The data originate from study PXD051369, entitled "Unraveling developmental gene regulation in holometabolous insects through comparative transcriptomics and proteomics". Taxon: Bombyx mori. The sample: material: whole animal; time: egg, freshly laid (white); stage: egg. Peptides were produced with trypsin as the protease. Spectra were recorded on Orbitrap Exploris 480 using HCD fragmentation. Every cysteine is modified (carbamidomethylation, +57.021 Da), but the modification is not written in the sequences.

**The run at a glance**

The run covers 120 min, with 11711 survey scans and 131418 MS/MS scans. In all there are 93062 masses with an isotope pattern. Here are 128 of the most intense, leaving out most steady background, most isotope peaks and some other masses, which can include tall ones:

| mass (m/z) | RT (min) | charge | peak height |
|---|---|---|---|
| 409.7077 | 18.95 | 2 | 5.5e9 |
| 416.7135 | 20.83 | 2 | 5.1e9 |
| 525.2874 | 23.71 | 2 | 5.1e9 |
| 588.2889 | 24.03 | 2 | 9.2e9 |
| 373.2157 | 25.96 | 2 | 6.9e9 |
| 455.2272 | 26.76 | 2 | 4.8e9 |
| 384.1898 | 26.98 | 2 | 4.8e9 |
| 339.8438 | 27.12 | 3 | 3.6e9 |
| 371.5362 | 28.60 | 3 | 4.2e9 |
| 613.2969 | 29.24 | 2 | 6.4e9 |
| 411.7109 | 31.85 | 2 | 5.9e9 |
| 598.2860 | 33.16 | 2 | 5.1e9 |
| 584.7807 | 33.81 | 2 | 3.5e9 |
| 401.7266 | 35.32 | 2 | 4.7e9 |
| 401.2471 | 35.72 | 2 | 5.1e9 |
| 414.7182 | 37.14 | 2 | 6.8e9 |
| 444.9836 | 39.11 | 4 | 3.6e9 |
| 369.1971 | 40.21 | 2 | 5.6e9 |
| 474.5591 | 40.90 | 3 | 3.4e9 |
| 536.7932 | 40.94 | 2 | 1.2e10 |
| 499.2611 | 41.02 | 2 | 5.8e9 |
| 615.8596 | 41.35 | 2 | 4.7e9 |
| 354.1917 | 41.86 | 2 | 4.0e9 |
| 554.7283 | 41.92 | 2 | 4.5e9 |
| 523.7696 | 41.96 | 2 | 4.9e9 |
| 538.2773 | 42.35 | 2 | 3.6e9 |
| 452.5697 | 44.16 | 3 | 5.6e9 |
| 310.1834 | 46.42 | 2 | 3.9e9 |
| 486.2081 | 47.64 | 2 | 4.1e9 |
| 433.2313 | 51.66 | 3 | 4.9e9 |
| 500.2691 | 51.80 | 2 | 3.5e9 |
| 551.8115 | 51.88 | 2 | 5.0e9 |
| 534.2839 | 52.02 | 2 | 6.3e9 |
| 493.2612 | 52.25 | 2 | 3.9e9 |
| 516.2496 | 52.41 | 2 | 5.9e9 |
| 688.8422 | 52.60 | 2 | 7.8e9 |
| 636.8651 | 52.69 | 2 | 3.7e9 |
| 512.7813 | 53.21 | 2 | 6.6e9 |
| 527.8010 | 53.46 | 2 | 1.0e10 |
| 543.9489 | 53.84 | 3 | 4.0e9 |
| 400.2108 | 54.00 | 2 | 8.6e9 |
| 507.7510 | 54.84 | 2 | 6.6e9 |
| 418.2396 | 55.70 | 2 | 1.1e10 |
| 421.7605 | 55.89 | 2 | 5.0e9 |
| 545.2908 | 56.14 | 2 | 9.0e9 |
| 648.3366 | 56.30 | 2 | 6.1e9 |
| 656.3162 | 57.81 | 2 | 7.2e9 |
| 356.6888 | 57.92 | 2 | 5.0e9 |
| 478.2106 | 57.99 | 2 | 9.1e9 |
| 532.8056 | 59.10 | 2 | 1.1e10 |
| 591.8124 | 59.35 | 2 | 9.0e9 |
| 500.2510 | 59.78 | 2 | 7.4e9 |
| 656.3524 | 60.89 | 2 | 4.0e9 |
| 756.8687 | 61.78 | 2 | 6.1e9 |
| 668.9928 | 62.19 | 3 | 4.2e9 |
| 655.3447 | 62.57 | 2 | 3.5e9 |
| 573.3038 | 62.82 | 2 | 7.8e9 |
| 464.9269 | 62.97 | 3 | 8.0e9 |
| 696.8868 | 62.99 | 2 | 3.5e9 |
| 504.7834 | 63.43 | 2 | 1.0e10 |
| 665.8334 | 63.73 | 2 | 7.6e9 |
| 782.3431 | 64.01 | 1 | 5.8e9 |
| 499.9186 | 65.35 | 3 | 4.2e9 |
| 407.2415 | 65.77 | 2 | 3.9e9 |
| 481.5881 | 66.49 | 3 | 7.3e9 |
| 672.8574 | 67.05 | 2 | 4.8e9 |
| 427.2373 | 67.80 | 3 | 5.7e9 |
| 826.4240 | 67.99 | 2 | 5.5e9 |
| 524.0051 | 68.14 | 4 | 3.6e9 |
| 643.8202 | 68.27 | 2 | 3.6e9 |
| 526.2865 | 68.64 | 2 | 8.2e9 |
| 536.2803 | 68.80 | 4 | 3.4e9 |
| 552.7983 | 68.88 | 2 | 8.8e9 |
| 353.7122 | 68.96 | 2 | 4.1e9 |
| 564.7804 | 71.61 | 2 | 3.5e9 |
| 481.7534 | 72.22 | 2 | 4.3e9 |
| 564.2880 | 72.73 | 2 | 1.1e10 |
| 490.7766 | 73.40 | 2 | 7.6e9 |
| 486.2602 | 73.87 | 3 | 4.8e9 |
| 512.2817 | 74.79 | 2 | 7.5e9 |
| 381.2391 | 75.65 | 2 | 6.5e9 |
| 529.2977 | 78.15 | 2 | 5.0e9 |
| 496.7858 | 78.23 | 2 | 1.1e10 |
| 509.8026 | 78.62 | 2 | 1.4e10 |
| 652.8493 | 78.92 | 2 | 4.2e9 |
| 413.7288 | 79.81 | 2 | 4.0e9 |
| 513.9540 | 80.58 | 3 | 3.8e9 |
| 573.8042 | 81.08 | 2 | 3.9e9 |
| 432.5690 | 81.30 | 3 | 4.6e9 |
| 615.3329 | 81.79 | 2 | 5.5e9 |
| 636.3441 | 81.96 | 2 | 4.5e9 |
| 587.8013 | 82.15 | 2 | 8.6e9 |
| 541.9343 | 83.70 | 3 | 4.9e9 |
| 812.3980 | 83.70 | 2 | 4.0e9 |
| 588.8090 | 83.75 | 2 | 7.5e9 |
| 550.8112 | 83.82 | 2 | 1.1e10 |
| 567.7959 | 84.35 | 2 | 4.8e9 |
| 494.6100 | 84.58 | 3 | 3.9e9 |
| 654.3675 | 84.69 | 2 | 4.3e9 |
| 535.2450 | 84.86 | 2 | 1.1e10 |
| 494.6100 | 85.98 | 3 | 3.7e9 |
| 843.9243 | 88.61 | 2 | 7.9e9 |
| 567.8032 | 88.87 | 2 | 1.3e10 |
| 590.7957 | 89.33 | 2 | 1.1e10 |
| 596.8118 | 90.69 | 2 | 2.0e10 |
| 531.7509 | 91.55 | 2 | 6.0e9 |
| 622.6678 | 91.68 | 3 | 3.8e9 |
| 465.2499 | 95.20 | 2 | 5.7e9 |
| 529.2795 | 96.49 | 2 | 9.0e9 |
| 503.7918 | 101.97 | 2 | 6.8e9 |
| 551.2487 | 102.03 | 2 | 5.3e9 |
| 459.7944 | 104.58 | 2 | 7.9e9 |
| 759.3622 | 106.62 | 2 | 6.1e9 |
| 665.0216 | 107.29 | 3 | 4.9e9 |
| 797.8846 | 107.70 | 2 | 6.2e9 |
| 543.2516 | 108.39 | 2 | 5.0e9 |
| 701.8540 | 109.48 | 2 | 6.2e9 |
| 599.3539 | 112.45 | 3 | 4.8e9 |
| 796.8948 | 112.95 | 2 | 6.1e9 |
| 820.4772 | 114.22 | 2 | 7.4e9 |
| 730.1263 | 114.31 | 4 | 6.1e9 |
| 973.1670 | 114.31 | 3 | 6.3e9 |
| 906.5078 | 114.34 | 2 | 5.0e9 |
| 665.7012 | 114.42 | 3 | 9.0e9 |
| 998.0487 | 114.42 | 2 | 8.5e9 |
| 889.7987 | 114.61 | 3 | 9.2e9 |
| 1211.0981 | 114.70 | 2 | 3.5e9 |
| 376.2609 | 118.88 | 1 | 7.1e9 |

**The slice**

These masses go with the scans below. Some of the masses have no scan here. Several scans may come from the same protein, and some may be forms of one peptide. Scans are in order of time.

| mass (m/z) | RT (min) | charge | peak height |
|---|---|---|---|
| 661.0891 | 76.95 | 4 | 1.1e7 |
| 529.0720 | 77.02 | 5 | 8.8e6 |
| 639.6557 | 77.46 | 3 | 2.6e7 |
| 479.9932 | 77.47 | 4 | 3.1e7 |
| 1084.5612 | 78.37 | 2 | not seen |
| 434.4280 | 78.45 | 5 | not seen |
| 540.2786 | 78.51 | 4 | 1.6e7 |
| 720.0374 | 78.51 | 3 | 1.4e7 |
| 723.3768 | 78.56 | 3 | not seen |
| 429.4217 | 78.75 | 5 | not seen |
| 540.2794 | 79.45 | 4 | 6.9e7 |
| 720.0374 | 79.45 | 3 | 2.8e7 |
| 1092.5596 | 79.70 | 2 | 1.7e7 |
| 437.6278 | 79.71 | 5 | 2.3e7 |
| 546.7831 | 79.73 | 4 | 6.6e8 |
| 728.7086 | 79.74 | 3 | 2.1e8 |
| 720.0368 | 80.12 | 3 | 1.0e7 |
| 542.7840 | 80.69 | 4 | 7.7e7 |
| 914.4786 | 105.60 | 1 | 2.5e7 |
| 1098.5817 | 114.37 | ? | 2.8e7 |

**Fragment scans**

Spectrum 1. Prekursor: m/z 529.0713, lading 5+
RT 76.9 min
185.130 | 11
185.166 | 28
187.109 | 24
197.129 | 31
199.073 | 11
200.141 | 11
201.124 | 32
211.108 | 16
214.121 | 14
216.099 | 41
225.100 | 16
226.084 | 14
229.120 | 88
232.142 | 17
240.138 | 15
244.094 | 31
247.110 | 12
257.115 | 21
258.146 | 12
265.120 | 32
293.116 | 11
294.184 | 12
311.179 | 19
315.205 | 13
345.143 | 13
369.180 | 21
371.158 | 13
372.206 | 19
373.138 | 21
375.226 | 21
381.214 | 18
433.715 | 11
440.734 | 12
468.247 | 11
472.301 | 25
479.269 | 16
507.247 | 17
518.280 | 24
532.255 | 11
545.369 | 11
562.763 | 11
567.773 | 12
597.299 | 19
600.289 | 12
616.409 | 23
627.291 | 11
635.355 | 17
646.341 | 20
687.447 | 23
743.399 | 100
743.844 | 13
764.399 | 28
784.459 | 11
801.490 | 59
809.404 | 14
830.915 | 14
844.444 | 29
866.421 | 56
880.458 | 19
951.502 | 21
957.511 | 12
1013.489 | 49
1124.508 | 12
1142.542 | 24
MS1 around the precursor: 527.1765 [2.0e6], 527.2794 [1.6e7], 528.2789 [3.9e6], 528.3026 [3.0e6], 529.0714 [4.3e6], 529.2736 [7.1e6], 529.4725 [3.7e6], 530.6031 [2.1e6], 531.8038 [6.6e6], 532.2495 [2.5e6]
Interpretation: VSAPVNLYHSHDAWLAHPK[Formyl]DVEK [40%]; alternatively something else [60%]
Peak annotations: 187.109 is b2 | 240.138 is b3-18 | 258.146 is b3 | 369.180 is int. PK[Formyl]D | 372.206 is y6^2+ | 375.226 is y3 | 440.734 is y7^2+ | 468.247 is int. PK[Formyl]DV | 646.341 is y5 | 743.399 is y6 | 830.915 is y14^2+ | 880.458 is y7 | 951.502 is y8

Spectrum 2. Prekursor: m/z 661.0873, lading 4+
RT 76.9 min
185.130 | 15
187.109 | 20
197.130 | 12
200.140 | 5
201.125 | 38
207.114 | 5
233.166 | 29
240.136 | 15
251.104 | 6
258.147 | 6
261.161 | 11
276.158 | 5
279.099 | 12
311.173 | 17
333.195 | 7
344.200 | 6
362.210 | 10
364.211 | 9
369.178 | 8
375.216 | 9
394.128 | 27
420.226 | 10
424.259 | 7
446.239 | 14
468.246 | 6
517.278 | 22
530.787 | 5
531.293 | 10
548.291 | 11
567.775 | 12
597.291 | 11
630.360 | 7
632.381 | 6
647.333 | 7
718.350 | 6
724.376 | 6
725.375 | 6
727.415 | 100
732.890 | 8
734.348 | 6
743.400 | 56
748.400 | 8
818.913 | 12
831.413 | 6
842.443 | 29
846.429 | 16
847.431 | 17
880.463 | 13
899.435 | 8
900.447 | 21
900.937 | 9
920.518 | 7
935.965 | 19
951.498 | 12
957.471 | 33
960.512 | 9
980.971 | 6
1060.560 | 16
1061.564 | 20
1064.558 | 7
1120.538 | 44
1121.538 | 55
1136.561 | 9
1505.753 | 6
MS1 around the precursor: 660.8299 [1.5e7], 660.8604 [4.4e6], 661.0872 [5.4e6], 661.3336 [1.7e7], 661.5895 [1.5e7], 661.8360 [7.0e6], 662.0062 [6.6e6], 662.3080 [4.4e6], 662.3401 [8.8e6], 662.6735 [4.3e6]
Interpretation: VSAPVNLYHSHDAWLAHPK[Formyl]DVEK [35%]; alternatively something else [65%]
Peak annotations: 187.109 is b2 | 240.136 is b3-18 | 258.147 is b3 | 276.158 is y2 | 743.400 is y6 | 880.463 is y7 | 899.435 is y15^2+ | 951.498 is y8 | 980.971 is y16^2+

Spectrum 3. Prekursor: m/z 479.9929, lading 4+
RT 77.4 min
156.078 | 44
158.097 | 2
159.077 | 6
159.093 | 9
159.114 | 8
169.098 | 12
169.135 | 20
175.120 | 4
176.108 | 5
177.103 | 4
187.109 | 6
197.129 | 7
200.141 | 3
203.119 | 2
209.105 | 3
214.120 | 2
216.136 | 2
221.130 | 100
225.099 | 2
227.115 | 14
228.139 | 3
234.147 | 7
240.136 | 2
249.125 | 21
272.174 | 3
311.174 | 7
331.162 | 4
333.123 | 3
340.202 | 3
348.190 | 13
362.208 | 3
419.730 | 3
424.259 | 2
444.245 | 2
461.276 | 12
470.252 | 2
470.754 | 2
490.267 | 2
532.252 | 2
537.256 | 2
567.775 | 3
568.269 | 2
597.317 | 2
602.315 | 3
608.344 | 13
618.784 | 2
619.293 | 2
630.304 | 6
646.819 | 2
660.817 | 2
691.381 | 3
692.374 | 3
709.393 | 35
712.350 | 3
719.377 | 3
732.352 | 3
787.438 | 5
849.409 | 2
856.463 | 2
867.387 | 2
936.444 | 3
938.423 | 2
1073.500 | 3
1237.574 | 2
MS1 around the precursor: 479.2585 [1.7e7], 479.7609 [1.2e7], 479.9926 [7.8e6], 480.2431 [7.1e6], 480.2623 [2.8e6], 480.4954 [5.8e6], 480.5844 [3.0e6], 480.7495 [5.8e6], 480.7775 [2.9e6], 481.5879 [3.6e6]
Interpretation: VSAPVNLYHSHDAWLAH [99%]
Peak annotations: 156.078 is y1 | 159.093 is immonium W | 159.114 is a2 | 169.098 is b2-18 | 187.109 is b2 | 209.105 is y2-18 | 227.115 is y2 | 240.136 is b3-18 | 311.174 is int. PVN | 340.202 is y3 | 424.259 is int. PVNL | 490.267 is int. VNLY | 537.256 is y9^2+ | 597.317 is y5 | 618.784 is y10^2+ | 660.817 is b12^2+ | 712.350 is y6 | 732.352 is y12^2+ | 849.409 is y7 | 936.444 is y8 | 1073.500 is y9

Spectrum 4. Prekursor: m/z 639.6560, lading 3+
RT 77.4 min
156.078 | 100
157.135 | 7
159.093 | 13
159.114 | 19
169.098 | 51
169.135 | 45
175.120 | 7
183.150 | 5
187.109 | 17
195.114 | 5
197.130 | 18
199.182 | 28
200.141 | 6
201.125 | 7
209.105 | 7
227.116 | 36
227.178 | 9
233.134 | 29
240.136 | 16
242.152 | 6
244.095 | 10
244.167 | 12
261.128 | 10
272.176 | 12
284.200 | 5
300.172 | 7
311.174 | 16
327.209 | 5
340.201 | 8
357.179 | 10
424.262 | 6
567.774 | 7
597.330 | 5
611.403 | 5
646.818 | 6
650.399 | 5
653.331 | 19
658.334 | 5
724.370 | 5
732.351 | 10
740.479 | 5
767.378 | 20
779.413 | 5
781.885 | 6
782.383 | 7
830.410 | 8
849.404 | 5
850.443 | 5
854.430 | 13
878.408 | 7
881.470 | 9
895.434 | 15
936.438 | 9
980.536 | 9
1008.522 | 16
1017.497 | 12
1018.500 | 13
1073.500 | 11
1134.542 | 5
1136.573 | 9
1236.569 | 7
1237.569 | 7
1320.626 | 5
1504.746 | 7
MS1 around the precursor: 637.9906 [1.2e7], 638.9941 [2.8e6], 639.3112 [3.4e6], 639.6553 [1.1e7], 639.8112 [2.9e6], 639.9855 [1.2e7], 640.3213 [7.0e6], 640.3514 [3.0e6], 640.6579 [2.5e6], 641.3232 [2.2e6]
The same neutral mass as scan 3, in a different charge state and at about the same time. Shared peaks include that scan's b2, y1, y2, y3, y7, y8, y9 and y12^2+.
Interpretation: VSAPVNLYHSHDAWLAH [99%]
Peak annotations: 156.078 is y1 | 159.093 is immonium W | 159.114 is a2 | 169.098 is b2-18 | 187.109 is b2 | 209.105 is y2-18 | 227.116 is y2 | 240.136 is b3-18 | 311.174 is int. PVN | 340.201 is y3 | 732.351 is y12^2+ | 781.885 is y13^2+ | 782.383 is y13^2+ M+1 | 830.410 is y14^2+ | 849.404 is y7 | 936.438 is y8 | 1073.500 is y9 | 1236.569 is y10 | 1237.569 is y10 M+1

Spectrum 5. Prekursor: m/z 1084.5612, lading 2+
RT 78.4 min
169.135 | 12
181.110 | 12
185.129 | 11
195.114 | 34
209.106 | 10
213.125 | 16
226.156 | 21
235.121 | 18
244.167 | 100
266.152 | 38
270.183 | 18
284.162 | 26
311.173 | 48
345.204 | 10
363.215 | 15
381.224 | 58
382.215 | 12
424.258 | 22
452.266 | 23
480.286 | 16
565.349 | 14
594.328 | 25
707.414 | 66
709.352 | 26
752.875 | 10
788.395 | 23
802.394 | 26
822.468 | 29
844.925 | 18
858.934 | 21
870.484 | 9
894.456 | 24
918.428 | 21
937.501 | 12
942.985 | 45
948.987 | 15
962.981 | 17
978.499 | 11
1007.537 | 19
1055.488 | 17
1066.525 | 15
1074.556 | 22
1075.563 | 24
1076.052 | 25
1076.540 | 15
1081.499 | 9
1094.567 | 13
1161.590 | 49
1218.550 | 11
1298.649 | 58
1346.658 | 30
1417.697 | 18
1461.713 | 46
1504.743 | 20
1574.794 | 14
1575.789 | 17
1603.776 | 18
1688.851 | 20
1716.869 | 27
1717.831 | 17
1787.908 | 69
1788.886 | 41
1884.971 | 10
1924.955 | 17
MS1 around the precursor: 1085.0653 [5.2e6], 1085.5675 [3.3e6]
Interpretation: [Delta:H(2)C(2)]-VSAPVNLYHSHDAWLAHPK [85%]; alternatively something else [15%]
Peak annotations: 181.110 is int. AH-28 | 185.129 is a2 | 195.114 is b2-18 | 209.106 is int. AH | 213.125 is b2 | 226.156 is y2-18 | 235.121 is int. HP | 244.167 is y2 | 266.152 is b3-18 | 284.162 is b3 | 311.173 is int. PVN | 363.215 is y3-18 | 381.224 is y3 | 424.258 is int. PVNL | 452.266 is y4 | 480.286 is b5 | 565.349 is y5 | 594.328 is b6 | 707.414 is b7 | 709.352 is b13^2+ | 802.394 is b14^2+ | 822.468 is y7 | 844.925 is y14^2+ | 858.934 is b15^2+ | 870.484 is b8 | 894.456 is b16^2+ | 937.501 is y8 | 942.985 is y16^2+ | 962.981 is b17^2+ | 978.499 is y17^2+ | 1007.537 is b9 | 1074.556 is y9 | 1075.563 is parent-18^2+ | 1076.052 is parent-17^2+ | 1094.567 is b10 | 1161.590 is y10 | 1298.649 is y11 | 1346.658 is b12 | 1417.697 is b13 | 1461.713 is y12 | 1574.794 is y13 | 1575.789 is a14 | 1603.776 is b14 | 1688.851 is y14 | 1716.869 is b15 | 1787.908 is b16 | 1884.971 is y16 | 1924.955 is b17

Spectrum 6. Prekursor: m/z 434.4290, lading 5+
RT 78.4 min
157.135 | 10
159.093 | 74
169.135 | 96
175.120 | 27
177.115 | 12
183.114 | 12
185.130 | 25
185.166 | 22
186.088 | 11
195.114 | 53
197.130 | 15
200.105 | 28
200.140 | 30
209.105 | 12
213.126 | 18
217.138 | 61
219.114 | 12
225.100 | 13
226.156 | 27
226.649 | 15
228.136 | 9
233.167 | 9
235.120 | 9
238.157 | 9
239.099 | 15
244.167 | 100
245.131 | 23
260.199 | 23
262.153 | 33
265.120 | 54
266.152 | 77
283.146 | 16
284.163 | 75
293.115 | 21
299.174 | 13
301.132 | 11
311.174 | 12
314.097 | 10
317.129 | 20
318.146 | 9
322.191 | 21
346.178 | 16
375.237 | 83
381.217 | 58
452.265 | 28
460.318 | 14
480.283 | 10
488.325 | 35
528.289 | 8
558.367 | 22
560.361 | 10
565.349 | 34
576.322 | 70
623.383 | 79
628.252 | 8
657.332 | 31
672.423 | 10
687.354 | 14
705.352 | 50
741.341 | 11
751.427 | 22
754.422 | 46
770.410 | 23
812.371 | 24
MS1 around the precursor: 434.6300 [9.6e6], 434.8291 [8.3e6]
Interpretation: [Delta:H(2)C(2)]-VSAPVNLYHSHDAWLAHPK [40%]; alternatively something else [60%]
Peak annotations: 159.093 is immonium W | 185.130 is a2 | 195.114 is b2-18 | 213.126 is b2 | 226.156 is y2-18 | 244.167 is y2 | 266.152 is b3-18 | 284.163 is b3 | 311.174 is int. PVN | 322.191 is int. LAH | 381.217 is b4 | 452.265 is y4 | 480.283 is b5 | 565.349 is y5 | 576.322 is b6-18 | 751.427 is y6

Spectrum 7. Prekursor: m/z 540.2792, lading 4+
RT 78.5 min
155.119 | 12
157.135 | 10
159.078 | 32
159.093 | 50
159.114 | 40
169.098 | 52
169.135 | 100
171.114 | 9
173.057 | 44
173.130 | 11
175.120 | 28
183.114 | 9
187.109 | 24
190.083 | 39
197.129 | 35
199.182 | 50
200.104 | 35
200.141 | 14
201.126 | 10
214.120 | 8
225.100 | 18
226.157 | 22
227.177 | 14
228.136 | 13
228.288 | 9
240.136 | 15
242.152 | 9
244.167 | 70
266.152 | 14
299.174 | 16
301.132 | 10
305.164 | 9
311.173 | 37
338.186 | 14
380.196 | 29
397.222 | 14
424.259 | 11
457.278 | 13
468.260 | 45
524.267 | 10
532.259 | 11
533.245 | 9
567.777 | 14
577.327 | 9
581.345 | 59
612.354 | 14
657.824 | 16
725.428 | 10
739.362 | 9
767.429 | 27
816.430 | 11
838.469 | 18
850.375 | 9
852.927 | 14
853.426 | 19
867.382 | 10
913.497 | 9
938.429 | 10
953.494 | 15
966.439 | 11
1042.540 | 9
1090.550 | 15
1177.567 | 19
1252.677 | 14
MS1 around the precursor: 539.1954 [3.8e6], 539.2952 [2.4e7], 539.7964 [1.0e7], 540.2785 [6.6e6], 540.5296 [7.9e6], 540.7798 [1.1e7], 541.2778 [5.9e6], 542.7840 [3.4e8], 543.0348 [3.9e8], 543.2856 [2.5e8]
Relative to scan 4, the neutral mass is about 241.14 Da heavier. Recurring here: scan 4's b2. Shifted by that mass: scan 4's y1 to 397.222 (y3 here), y2 to 468.260 (y4 here), y3 to 581.345 (y5 here), y7 to 1090.550 (y9 here), y8 to 1177.567 (y10 here).
Interpretation: VSAPVNLYHSHDAWLAH[Oxidation]PK [90%]
Peak annotations: 159.093 is immonium W | 159.114 is a2 | 169.098 is b2-18 | 187.109 is b2 | 226.157 is y2-18 | 240.136 is b3-18 | 244.167 is y2 | 311.173 is int. PVN | 338.186 is int. LAH[Oxidation] | 380.196 is y3-17 | 397.222 is y3 | 424.259 is int. PVNL | 468.260 is y4 | 524.267 is int. WLAH[Oxidation] | 581.345 is y5 | 657.824 is y11^2+ | 739.362 is y12^2+ | 767.429 is y6 | 838.469 is y7 | 852.927 is y14^2+ | 853.426 is y14^2+ M+1 | 953.494 is y8 | 1090.550 is y9 | 1177.567 is y10

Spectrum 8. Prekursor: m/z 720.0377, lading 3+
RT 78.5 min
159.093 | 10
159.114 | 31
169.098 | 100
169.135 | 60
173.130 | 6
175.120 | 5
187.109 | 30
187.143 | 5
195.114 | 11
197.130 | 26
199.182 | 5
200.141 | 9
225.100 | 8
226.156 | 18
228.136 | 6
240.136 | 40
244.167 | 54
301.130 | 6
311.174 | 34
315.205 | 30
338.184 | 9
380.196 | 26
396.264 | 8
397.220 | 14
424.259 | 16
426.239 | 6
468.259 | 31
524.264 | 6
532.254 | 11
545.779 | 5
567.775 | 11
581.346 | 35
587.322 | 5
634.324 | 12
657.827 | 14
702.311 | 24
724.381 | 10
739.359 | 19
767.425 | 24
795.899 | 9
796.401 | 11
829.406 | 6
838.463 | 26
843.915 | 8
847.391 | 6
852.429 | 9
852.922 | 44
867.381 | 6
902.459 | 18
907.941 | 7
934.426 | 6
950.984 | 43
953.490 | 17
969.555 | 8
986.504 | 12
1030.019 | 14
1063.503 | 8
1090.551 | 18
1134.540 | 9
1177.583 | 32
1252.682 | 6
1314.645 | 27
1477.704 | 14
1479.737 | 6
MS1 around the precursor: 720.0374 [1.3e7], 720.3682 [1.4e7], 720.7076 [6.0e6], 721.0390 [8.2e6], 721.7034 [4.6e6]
Same neutral mass as scan 7, in a different charge state and at about the same time. The peaks in common include that scan's y6, y7, y8, y9, y10, y11^2+, y12^2+ and y14^2+.
Interpretation: VSAPVNLYHSHDAWLAH[Oxidation]PK [90%]
Peak annotations: 159.093 is immonium W | 159.114 is a2 | 169.098 is b2-18 | 169.135 is int. PV-28 | 187.109 is b2 | 197.130 is int. PV | 200.141 is int. NL-28 | 225.100 is int. HS | 226.156 is y2-18 | 228.136 is int. NL | 240.136 is b3-18 | 244.167 is y2 | 301.130 is int. YH | 311.174 is int. PVN | 338.184 is int. LAH[Oxidation] | 380.196 is y3-17 | 397.220 is y3 | 424.259 is int. PVNL | 468.259 is y4 | 524.264 is int. WLAH[Oxidation] | 545.779 is y9^2+ | 581.346 is y5 | 587.322 is int. PVNLY | 634.324 is y16^3+ | 657.827 is y11^2+ | 724.381 is int. PVNLYH | 739.359 is y12^2+ | 767.425 is y6 | 795.899 is y13^2+ | 796.401 is y13^2+ M+1 | 838.463 is y7 | 843.915 is y14-18^2+ | 852.922 is y14^2+ | 902.459 is y15^2+ | 950.984 is y16^2+ | 953.490 is y8 | 986.504 is y17^2+ | 1030.019 is y18^2+ | 1090.551 is y9 | 1177.583 is y10 | 1314.645 is y11 | 1477.704 is y12

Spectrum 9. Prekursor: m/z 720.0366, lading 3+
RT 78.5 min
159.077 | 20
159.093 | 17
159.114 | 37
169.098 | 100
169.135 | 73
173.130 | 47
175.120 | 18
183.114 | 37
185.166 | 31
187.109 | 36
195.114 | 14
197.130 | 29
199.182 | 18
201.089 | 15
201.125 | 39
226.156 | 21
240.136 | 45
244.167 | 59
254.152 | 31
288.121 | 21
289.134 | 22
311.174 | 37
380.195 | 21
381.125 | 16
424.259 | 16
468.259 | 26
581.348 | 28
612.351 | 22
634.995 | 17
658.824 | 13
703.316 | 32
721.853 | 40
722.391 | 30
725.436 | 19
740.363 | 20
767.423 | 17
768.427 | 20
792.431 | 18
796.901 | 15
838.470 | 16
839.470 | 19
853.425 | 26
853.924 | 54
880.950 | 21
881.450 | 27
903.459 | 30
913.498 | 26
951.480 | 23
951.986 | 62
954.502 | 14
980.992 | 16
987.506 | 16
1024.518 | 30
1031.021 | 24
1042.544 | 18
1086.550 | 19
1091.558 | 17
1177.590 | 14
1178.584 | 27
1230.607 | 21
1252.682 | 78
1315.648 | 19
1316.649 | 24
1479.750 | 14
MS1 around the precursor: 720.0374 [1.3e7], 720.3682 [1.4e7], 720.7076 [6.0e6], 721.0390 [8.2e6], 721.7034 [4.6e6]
Interpretation: VSAPVNLYHSHDAWLAH[Oxidation]PK [40%]; alternatively something else [60%]
Peak annotations: 159.093 is immonium W | 159.114 is a2 | 169.098 is b2-18 | 187.109 is b2 | 226.156 is y2-18 | 240.136 is b3-18 | 244.167 is y2 | 311.174 is int. PVN | 380.195 is y3-17 | 424.259 is int. PVNL | 468.259 is y4 | 581.348 is y5 | 767.423 is y6 | 838.470 is y7 | 881.450 is b16^2+ | 1177.590 is y10

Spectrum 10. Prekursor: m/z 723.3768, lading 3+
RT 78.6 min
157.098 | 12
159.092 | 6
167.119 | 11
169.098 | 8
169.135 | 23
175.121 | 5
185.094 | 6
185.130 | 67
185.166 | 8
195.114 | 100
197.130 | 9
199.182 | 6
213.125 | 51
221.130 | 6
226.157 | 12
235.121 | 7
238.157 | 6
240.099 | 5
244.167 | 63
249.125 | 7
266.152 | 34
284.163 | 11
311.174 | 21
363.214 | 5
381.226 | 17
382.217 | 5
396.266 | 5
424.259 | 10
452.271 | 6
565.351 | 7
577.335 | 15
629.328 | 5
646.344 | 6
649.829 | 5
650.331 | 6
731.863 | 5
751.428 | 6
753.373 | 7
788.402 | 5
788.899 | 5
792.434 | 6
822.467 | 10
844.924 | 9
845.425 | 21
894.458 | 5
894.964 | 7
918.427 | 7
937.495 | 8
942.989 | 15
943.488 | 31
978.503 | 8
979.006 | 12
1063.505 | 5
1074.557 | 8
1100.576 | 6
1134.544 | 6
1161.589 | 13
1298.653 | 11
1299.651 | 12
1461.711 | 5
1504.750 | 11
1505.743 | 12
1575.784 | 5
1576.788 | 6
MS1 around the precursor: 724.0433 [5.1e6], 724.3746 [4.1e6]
The same neutral mass as scan 5, in a different charge state and at about the same time. Recurring here: that scan's y8, y9, y10, y11, y12, y14^2+, y16^2+ and y17^2+.
Interpretation: [Delta:H(2)C(2)]-VSAPVNLYHSHDAWLAHPK [85%]; alternatively something else [15%]
Peak annotations: 159.092 is immonium W | 169.098 is int. AP | 169.135 is int. PV-28 | 185.130 is a2 | 195.114 is b2-18 | 197.130 is int. PV | 213.125 is b2 | 226.157 is y2-18 | 235.121 is int. HP | 244.167 is y2 | 266.152 is b3-18 | 284.163 is b3 | 311.174 is int. PVN | 363.214 is y3-18 | 381.226 is y3 | 424.259 is int. PVNL | 565.351 is y5 | 649.829 is y11^2+ | 650.331 is y11^2+ M+1 | 751.428 is y6 | 822.467 is y7 | 844.924 is y14^2+ | 894.458 is b16^2+ | 894.964 is b16^2+ M+1 | 937.495 is y8 | 942.989 is y16^2+ | 943.488 is y16^2+ M+1 | 978.503 is y17^2+ | 979.006 is y17^2+ M+1 | 1074.557 is y9 | 1161.589 is y10 | 1298.653 is y11 | 1299.651 is y11 M+1 | 1461.711 is y12

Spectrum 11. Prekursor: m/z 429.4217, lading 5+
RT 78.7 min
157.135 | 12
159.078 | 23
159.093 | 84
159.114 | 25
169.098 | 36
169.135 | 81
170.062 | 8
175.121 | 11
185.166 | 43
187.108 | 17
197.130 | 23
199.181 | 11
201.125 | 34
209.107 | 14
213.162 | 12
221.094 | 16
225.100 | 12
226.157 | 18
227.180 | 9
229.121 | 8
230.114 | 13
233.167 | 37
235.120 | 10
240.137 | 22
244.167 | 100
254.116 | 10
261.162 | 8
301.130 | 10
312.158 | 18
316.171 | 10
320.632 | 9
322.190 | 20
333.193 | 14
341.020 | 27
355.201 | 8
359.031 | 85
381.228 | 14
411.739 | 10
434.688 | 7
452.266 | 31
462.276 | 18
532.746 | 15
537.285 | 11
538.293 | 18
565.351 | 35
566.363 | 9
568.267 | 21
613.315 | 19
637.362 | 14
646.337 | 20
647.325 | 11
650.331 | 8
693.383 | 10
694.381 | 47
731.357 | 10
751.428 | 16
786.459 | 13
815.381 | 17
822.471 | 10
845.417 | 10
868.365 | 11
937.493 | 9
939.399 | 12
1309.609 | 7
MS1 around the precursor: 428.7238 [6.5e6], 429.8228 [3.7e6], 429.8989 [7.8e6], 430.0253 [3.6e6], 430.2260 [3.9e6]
Relative to scan 7, the neutral mass is about 15.02 Da lighter. Shared peaks include scan 7's b2 and y2. Moved by the same mass, divided by the ion's charge: that scan's y14^2+ to 845.417.
Interpretation: VSAPVN[Deamidated]LYHSHDAWLAHPK [95%]
Peak annotations: 159.093 is immonium W | 159.114 is a2 | 169.098 is b2-18 | 187.108 is b2 | 226.157 is y2-18 | 240.137 is b3-18 | 244.167 is y2 | 312.158 is int. PVN[Deamidated] | 322.190 is int. LAH | 355.201 is b4 | 381.228 is y3 | 411.739 is y7^2+ | 452.266 is y4 | 565.351 is y5 | 731.357 is y12^2+ | 751.428 is y6 | 822.471 is y7 | 845.417 is y14^2+ | 937.493 is y8

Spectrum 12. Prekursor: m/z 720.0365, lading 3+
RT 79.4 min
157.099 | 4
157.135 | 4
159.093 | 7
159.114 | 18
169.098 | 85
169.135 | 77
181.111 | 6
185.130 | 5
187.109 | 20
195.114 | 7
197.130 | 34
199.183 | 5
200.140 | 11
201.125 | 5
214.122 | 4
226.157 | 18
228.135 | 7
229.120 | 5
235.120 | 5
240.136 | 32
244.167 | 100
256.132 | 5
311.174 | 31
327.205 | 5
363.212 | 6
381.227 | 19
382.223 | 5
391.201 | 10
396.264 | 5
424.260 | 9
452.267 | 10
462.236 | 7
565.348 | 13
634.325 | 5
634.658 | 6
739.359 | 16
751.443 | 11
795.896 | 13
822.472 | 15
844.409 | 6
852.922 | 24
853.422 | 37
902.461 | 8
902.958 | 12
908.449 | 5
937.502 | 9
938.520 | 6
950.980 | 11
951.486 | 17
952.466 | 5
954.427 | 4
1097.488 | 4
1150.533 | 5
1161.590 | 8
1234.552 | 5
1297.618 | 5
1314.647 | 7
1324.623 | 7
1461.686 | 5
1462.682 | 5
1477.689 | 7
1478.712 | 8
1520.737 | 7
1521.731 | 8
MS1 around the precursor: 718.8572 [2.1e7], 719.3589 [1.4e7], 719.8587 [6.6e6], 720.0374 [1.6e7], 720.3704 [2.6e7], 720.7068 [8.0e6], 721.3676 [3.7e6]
The same neutral mass as scan 7, at another charge. A modification may sit on another residue here, which would move the fragments between the two sites. Recurring here: that scan's b2, y2, y12^2+ and y14^2+.
Interpretation: VSAPVNLYH[Oxidation]SHDAWLAHPK [85%]; alternatively something else [15%]
Peak annotations: 157.135 is int. LA-28 | 159.093 is immonium W | 159.114 is a2 | 169.098 is b2-18 | 169.135 is int. PV-28 | 185.130 is int. LA | 187.109 is b2 | 197.130 is int. PV | 200.140 is int. NL-28 | 214.122 is int. VN | 226.157 is y2-18 | 228.135 is int. NL | 235.120 is int. HP | 240.136 is b3-18 | 244.167 is y2 | 256.132 is int. SAP | 311.174 is int. PVN | 327.205 is int. VNL | 381.227 is y3 | 391.201 is int. NLY | 424.260 is int. PVNL | 452.267 is y4 | 565.348 is y5 | 634.325 is y16^3+ | 634.658 is y16^3+ M+1 | 739.359 is y12^2+ | 751.443 is y6 | 795.896 is y13^2+ | 822.472 is y7 | 844.409 is y14-17^2+ | 852.922 is y14^2+ | 853.422 is y14^2+ M+1 | 902.461 is y15^2+ | 902.958 is y15^2+ M+1 | 937.502 is y8 | 950.980 is y16^2+ | 951.486 is y16^2+ M+1 | 1161.590 is y10 | 1297.618 is y11-17 | 1314.647 is y11 | 1477.689 is y12

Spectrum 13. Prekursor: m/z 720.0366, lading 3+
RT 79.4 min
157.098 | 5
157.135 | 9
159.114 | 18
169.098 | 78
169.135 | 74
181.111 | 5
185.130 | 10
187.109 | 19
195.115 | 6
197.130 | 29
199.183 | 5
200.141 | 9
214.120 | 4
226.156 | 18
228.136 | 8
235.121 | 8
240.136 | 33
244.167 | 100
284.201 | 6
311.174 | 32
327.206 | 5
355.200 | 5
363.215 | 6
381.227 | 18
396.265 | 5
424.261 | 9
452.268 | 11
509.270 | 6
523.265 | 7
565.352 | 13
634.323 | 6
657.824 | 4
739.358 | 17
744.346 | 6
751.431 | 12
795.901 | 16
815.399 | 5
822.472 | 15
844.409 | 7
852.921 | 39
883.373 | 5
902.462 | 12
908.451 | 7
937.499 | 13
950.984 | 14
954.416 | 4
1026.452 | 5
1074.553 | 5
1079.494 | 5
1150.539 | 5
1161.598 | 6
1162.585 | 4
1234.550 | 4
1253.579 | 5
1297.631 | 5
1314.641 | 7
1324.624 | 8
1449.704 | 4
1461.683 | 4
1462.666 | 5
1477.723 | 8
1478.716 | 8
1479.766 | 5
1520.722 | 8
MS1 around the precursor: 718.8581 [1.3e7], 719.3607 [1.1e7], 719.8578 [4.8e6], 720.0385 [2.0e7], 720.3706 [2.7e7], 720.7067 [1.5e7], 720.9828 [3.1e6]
Same neutral mass as scan 7, in a different charge state. A modification may sit on another residue here, which would move the fragments between the two sites. Recurring here: that scan's b2, y2, y11^2+, y12^2+ and y14^2+.
Interpretation: VSAPVNLYH[Oxidation]SHDAWLAHPK [90%]
Peak annotations: 157.135 is int. LA-28 | 159.114 is a2 | 169.098 is b2-18 | 169.135 is int. PV-28 | 185.130 is int. LA | 187.109 is b2 | 197.130 is int. PV | 200.141 is int. NL-28 | 214.120 is int. VN | 226.156 is y2-18 | 228.136 is int. NL | 235.121 is int. HP | 240.136 is b3-18 | 244.167 is y2 | 311.174 is int. PVN | 327.206 is a4 | 355.200 is b4 | 363.215 is y3-18 | 381.227 is y3 | 424.261 is int. PVNL | 452.268 is y4 | 565.352 is y5 | 634.323 is y16^3+ | 657.824 is y11^2+ | 739.358 is y12^2+ | 751.431 is y6 | 795.901 is y13^2+ | 822.472 is y7 | 844.409 is y14-17^2+ | 852.921 is y14^2+ | 902.462 is y15^2+ | 937.499 is y8 | 950.984 is y16^2+ | 1074.553 is y9 | 1161.598 is y10 | 1297.631 is y11-17 | 1314.641 is y11 | 1477.723 is y12 | 1478.716 is y12 M+1

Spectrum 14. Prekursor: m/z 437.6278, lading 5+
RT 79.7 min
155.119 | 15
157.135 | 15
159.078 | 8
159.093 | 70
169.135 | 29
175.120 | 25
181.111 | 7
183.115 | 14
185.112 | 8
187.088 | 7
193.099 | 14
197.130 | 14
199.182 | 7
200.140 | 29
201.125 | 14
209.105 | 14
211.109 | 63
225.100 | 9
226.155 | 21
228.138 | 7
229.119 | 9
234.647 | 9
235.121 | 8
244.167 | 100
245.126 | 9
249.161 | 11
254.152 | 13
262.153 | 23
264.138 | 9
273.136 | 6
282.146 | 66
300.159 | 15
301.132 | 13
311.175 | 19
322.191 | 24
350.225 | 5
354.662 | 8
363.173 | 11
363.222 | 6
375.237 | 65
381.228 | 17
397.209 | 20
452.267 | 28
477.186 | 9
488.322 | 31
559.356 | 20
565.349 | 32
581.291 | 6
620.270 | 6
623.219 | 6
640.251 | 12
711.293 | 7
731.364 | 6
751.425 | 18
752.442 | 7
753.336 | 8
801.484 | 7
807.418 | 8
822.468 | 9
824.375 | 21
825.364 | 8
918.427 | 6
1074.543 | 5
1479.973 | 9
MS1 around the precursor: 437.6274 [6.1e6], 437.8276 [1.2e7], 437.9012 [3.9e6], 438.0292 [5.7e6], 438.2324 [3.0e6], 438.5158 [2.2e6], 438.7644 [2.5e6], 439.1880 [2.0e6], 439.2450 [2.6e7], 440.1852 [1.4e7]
Against scan 10, this peptide measures about 15.99 Da heavier. The peaks in common include that scan's y2, y3, y5, y6, y7 and y9. Shifted by that mass: that scan's b2 to 229.119, b3 to 300.159.
Interpretation: [Acetyl]-VSAPVNLYHSHDAWLAHPK [90%]
Peak annotations: 159.078 is int. SA | 159.093 is immonium W | 169.135 is int. PV-28 | 181.111 is int. AH-28 | 197.130 is int. PV | 200.140 is int. NL-28 | 201.125 is a2 | 209.105 is int. AH | 211.109 is b2-18 | 225.100 is int. HS | 226.155 is y2-18 | 228.138 is int. NL | 229.119 is b2 | 235.121 is int. HP | 244.167 is y2 | 273.136 is int. YH-28 | 282.146 is b3-18 | 300.159 is b3 | 301.132 is int. YH | 311.175 is int. PVN | 322.191 is int. LAH | 381.228 is y3 | 397.209 is b4 | 452.267 is y4 | 477.186 is int. HSHD | 565.349 is y5 | 581.291 is y10^2+ | 731.364 is y12^2+ | 751.425 is y6 | 822.468 is y7 | 1074.543 is y9

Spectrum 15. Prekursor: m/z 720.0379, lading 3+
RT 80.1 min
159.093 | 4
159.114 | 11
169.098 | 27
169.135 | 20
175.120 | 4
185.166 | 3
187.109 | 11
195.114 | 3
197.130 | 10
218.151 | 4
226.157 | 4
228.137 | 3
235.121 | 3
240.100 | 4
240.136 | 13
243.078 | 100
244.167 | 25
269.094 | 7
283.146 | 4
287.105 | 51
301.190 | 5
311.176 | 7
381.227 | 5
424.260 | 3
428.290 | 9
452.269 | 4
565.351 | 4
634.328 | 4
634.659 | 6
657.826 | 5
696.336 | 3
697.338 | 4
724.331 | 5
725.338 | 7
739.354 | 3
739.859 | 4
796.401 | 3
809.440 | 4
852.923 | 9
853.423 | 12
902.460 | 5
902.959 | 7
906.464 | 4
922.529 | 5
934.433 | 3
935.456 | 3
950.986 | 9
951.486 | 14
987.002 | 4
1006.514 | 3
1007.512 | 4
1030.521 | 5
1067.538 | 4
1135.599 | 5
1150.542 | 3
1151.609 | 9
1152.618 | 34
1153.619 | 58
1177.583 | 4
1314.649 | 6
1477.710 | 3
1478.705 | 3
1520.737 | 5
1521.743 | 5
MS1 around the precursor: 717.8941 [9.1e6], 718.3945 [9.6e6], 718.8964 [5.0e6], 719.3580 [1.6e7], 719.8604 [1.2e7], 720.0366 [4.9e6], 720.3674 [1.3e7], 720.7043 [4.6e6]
Same precursor as scan 8, but 2 min later. A modification may sit on another residue here, which would move the fragments between the two sites. Recurring here: that scan's y11, y11^2+, y12, y12^2+, y14^2+, y15^2+, y16^2+ and y16^3+.
Interpretation: VSAPVNLYHSHDAW[Oxidation]LAHPK [55%]; alternatively VSAPVNLYHSH[Oxidation]DAWLAHPK [15%]; alternatively something else [30%]
Positional isomers that this scan does not fully resolve.
Peak annotations for the leading candidate: 159.093 is immonium W | 159.114 is a2 | 169.098 is b2-18 | 187.109 is b2 | 226.157 is y2-18 | 240.136 is b3-18 | 244.167 is y2 | 311.176 is int. PVN | 381.227 is y3 | 424.260 is int. PVNL | 452.269 is y4 | 565.351 is y5 | 634.328 is y16^3+ | 634.659 is y16^3+ M+1 | 657.826 is y11^2+ | 696.336 is b13^2+ | 739.354 is y12^2+ | 739.859 is y12^2+ M+1 | 852.923 is y14^2+ | 853.423 is y14^2+ M+1 | 902.460 is y15^2+ | 902.959 is y15^2+ M+1 | 950.986 is y16^2+ | 951.486 is y16^2+ M+1 | 1177.583 is y10 | 1314.649 is y11 | 1477.710 is y12 | 1478.705 is y12 M+1

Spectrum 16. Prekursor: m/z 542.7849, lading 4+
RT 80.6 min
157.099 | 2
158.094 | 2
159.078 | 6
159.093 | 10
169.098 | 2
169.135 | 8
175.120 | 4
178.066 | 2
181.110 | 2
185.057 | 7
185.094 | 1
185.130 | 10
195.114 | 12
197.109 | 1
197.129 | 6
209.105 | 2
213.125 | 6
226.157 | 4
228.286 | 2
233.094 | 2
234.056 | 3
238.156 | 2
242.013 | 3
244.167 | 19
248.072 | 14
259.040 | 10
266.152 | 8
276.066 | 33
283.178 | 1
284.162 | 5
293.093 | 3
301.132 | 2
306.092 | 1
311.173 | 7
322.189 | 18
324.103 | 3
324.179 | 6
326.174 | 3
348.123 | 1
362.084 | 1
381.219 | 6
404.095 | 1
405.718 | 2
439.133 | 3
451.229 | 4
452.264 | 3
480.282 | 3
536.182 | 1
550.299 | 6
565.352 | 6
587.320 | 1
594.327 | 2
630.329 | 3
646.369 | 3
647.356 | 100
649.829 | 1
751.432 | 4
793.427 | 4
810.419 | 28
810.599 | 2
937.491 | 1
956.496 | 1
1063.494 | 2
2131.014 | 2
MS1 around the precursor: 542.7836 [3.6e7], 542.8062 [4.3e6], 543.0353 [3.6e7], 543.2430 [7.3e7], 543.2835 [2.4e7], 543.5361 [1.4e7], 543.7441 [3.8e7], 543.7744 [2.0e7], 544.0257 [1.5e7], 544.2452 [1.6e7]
The same neutral mass as scan 10, in a different charge state, but 2 min later. Shared peaks include that scan's b2, b3, y2, y5, y6, y8 and y11^2+.
Interpretation: [Delta:H(2)C(2)]-VSAPVNLYHSHDAWLAHPK [85%]; alternatively something else [15%]
Peak annotations: 159.093 is immonium W | 185.130 is a2 | 195.114 is b2-18 | 213.125 is b2 | 226.157 is y2-18 | 244.167 is y2 | 266.152 is b3-18 | 283.178 is y5^2+ | 284.162 is b3 | 311.173 is int. PVN | 322.189 is int. LAH | 381.219 is b4 | 452.264 is y4 | 480.282 is b5 | 565.352 is y5 | 587.320 is int. PVNLY | 594.327 is b6 | 649.829 is y11^2+ | 751.432 is y6 | 937.491 is y8

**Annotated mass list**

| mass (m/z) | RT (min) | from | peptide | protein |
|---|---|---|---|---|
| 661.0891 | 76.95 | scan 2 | VSAPVNLYHSHDAWLAHPK[Formyl]DVEK (only a guess) | Egg-specific protein (Q17219), if the peptide is right |
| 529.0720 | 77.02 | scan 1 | VSAPVNLYHSHDAWLAHPK[Formyl]DVEK (only a guess) | Egg-specific protein (Q17219), if the peptide is right |
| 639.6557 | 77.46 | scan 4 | VSAPVNLYHSHDAWLAH | Egg-specific protein (Q17219) |
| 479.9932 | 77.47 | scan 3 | VSAPVNLYHSHDAWLAH | Egg-specific protein (Q17219) |
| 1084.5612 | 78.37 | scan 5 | [Delta:H(2)C(2)]-VSAPVNLYHSHDAWLAHPK | Egg-specific protein (Q17219) |
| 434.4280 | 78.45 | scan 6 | [Delta:H(2)C(2)]-VSAPVNLYHSHDAWLAHPK (only a guess) | Egg-specific protein (Q17219), if the peptide is right |
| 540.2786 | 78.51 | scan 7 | VSAPVNLYHSHDAWLAH[Oxidation]PK | Egg-specific protein (Q17219) |
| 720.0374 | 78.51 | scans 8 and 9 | VSAPVNLYHSHDAWLAH[Oxidation]PK | Egg-specific protein (Q17219) |
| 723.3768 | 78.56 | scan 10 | [Delta:H(2)C(2)]-VSAPVNLYHSHDAWLAHPK | Egg-specific protein (Q17219) |
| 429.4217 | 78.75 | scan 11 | VSAPVN[Deamidated]LYHSHDAWLAHPK | Egg-specific protein (Q17219) |
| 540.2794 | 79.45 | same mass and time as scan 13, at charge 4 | VSAPVNLYH[Oxidation]SHDAWLAHPK | Egg-specific protein (Q17219) |
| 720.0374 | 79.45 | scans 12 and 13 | VSAPVNLYH[Oxidation]SHDAWLAHPK | Egg-specific protein (Q17219) |
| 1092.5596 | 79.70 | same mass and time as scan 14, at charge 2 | [Acetyl]-VSAPVNLYHSHDAWLAHPK | Egg-specific protein (Q17219) |
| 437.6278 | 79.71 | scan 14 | [Acetyl]-VSAPVNLYHSHDAWLAHPK | Egg-specific protein (Q17219) |
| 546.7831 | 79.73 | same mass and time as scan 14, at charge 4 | [Acetyl]-VSAPVNLYHSHDAWLAHPK | Egg-specific protein (Q17219) |
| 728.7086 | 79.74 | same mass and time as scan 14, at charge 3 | [Acetyl]-VSAPVNLYHSHDAWLAHPK | Egg-specific protein (Q17219) |
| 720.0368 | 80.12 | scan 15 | VSAPVNLYHSHDAW[Oxidation]LAHPK (uncertain) | Egg-specific protein (Q17219), if the peptide is right |
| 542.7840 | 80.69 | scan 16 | [Delta:H(2)C(2)]-VSAPVNLYHSHDAWLAHPK | Egg-specific protein (Q17219) |
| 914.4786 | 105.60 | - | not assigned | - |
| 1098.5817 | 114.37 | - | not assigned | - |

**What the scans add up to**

- Scans 3, 4, 5, 7, 8, 10, 11, 12, 13, 14 and 16: 2 peptides of Egg-specific protein (693022, Q17219). These scans cover residues 490-508 of its 559 residues. Scans 1, 2, 6, 9 and 15 may belong here too.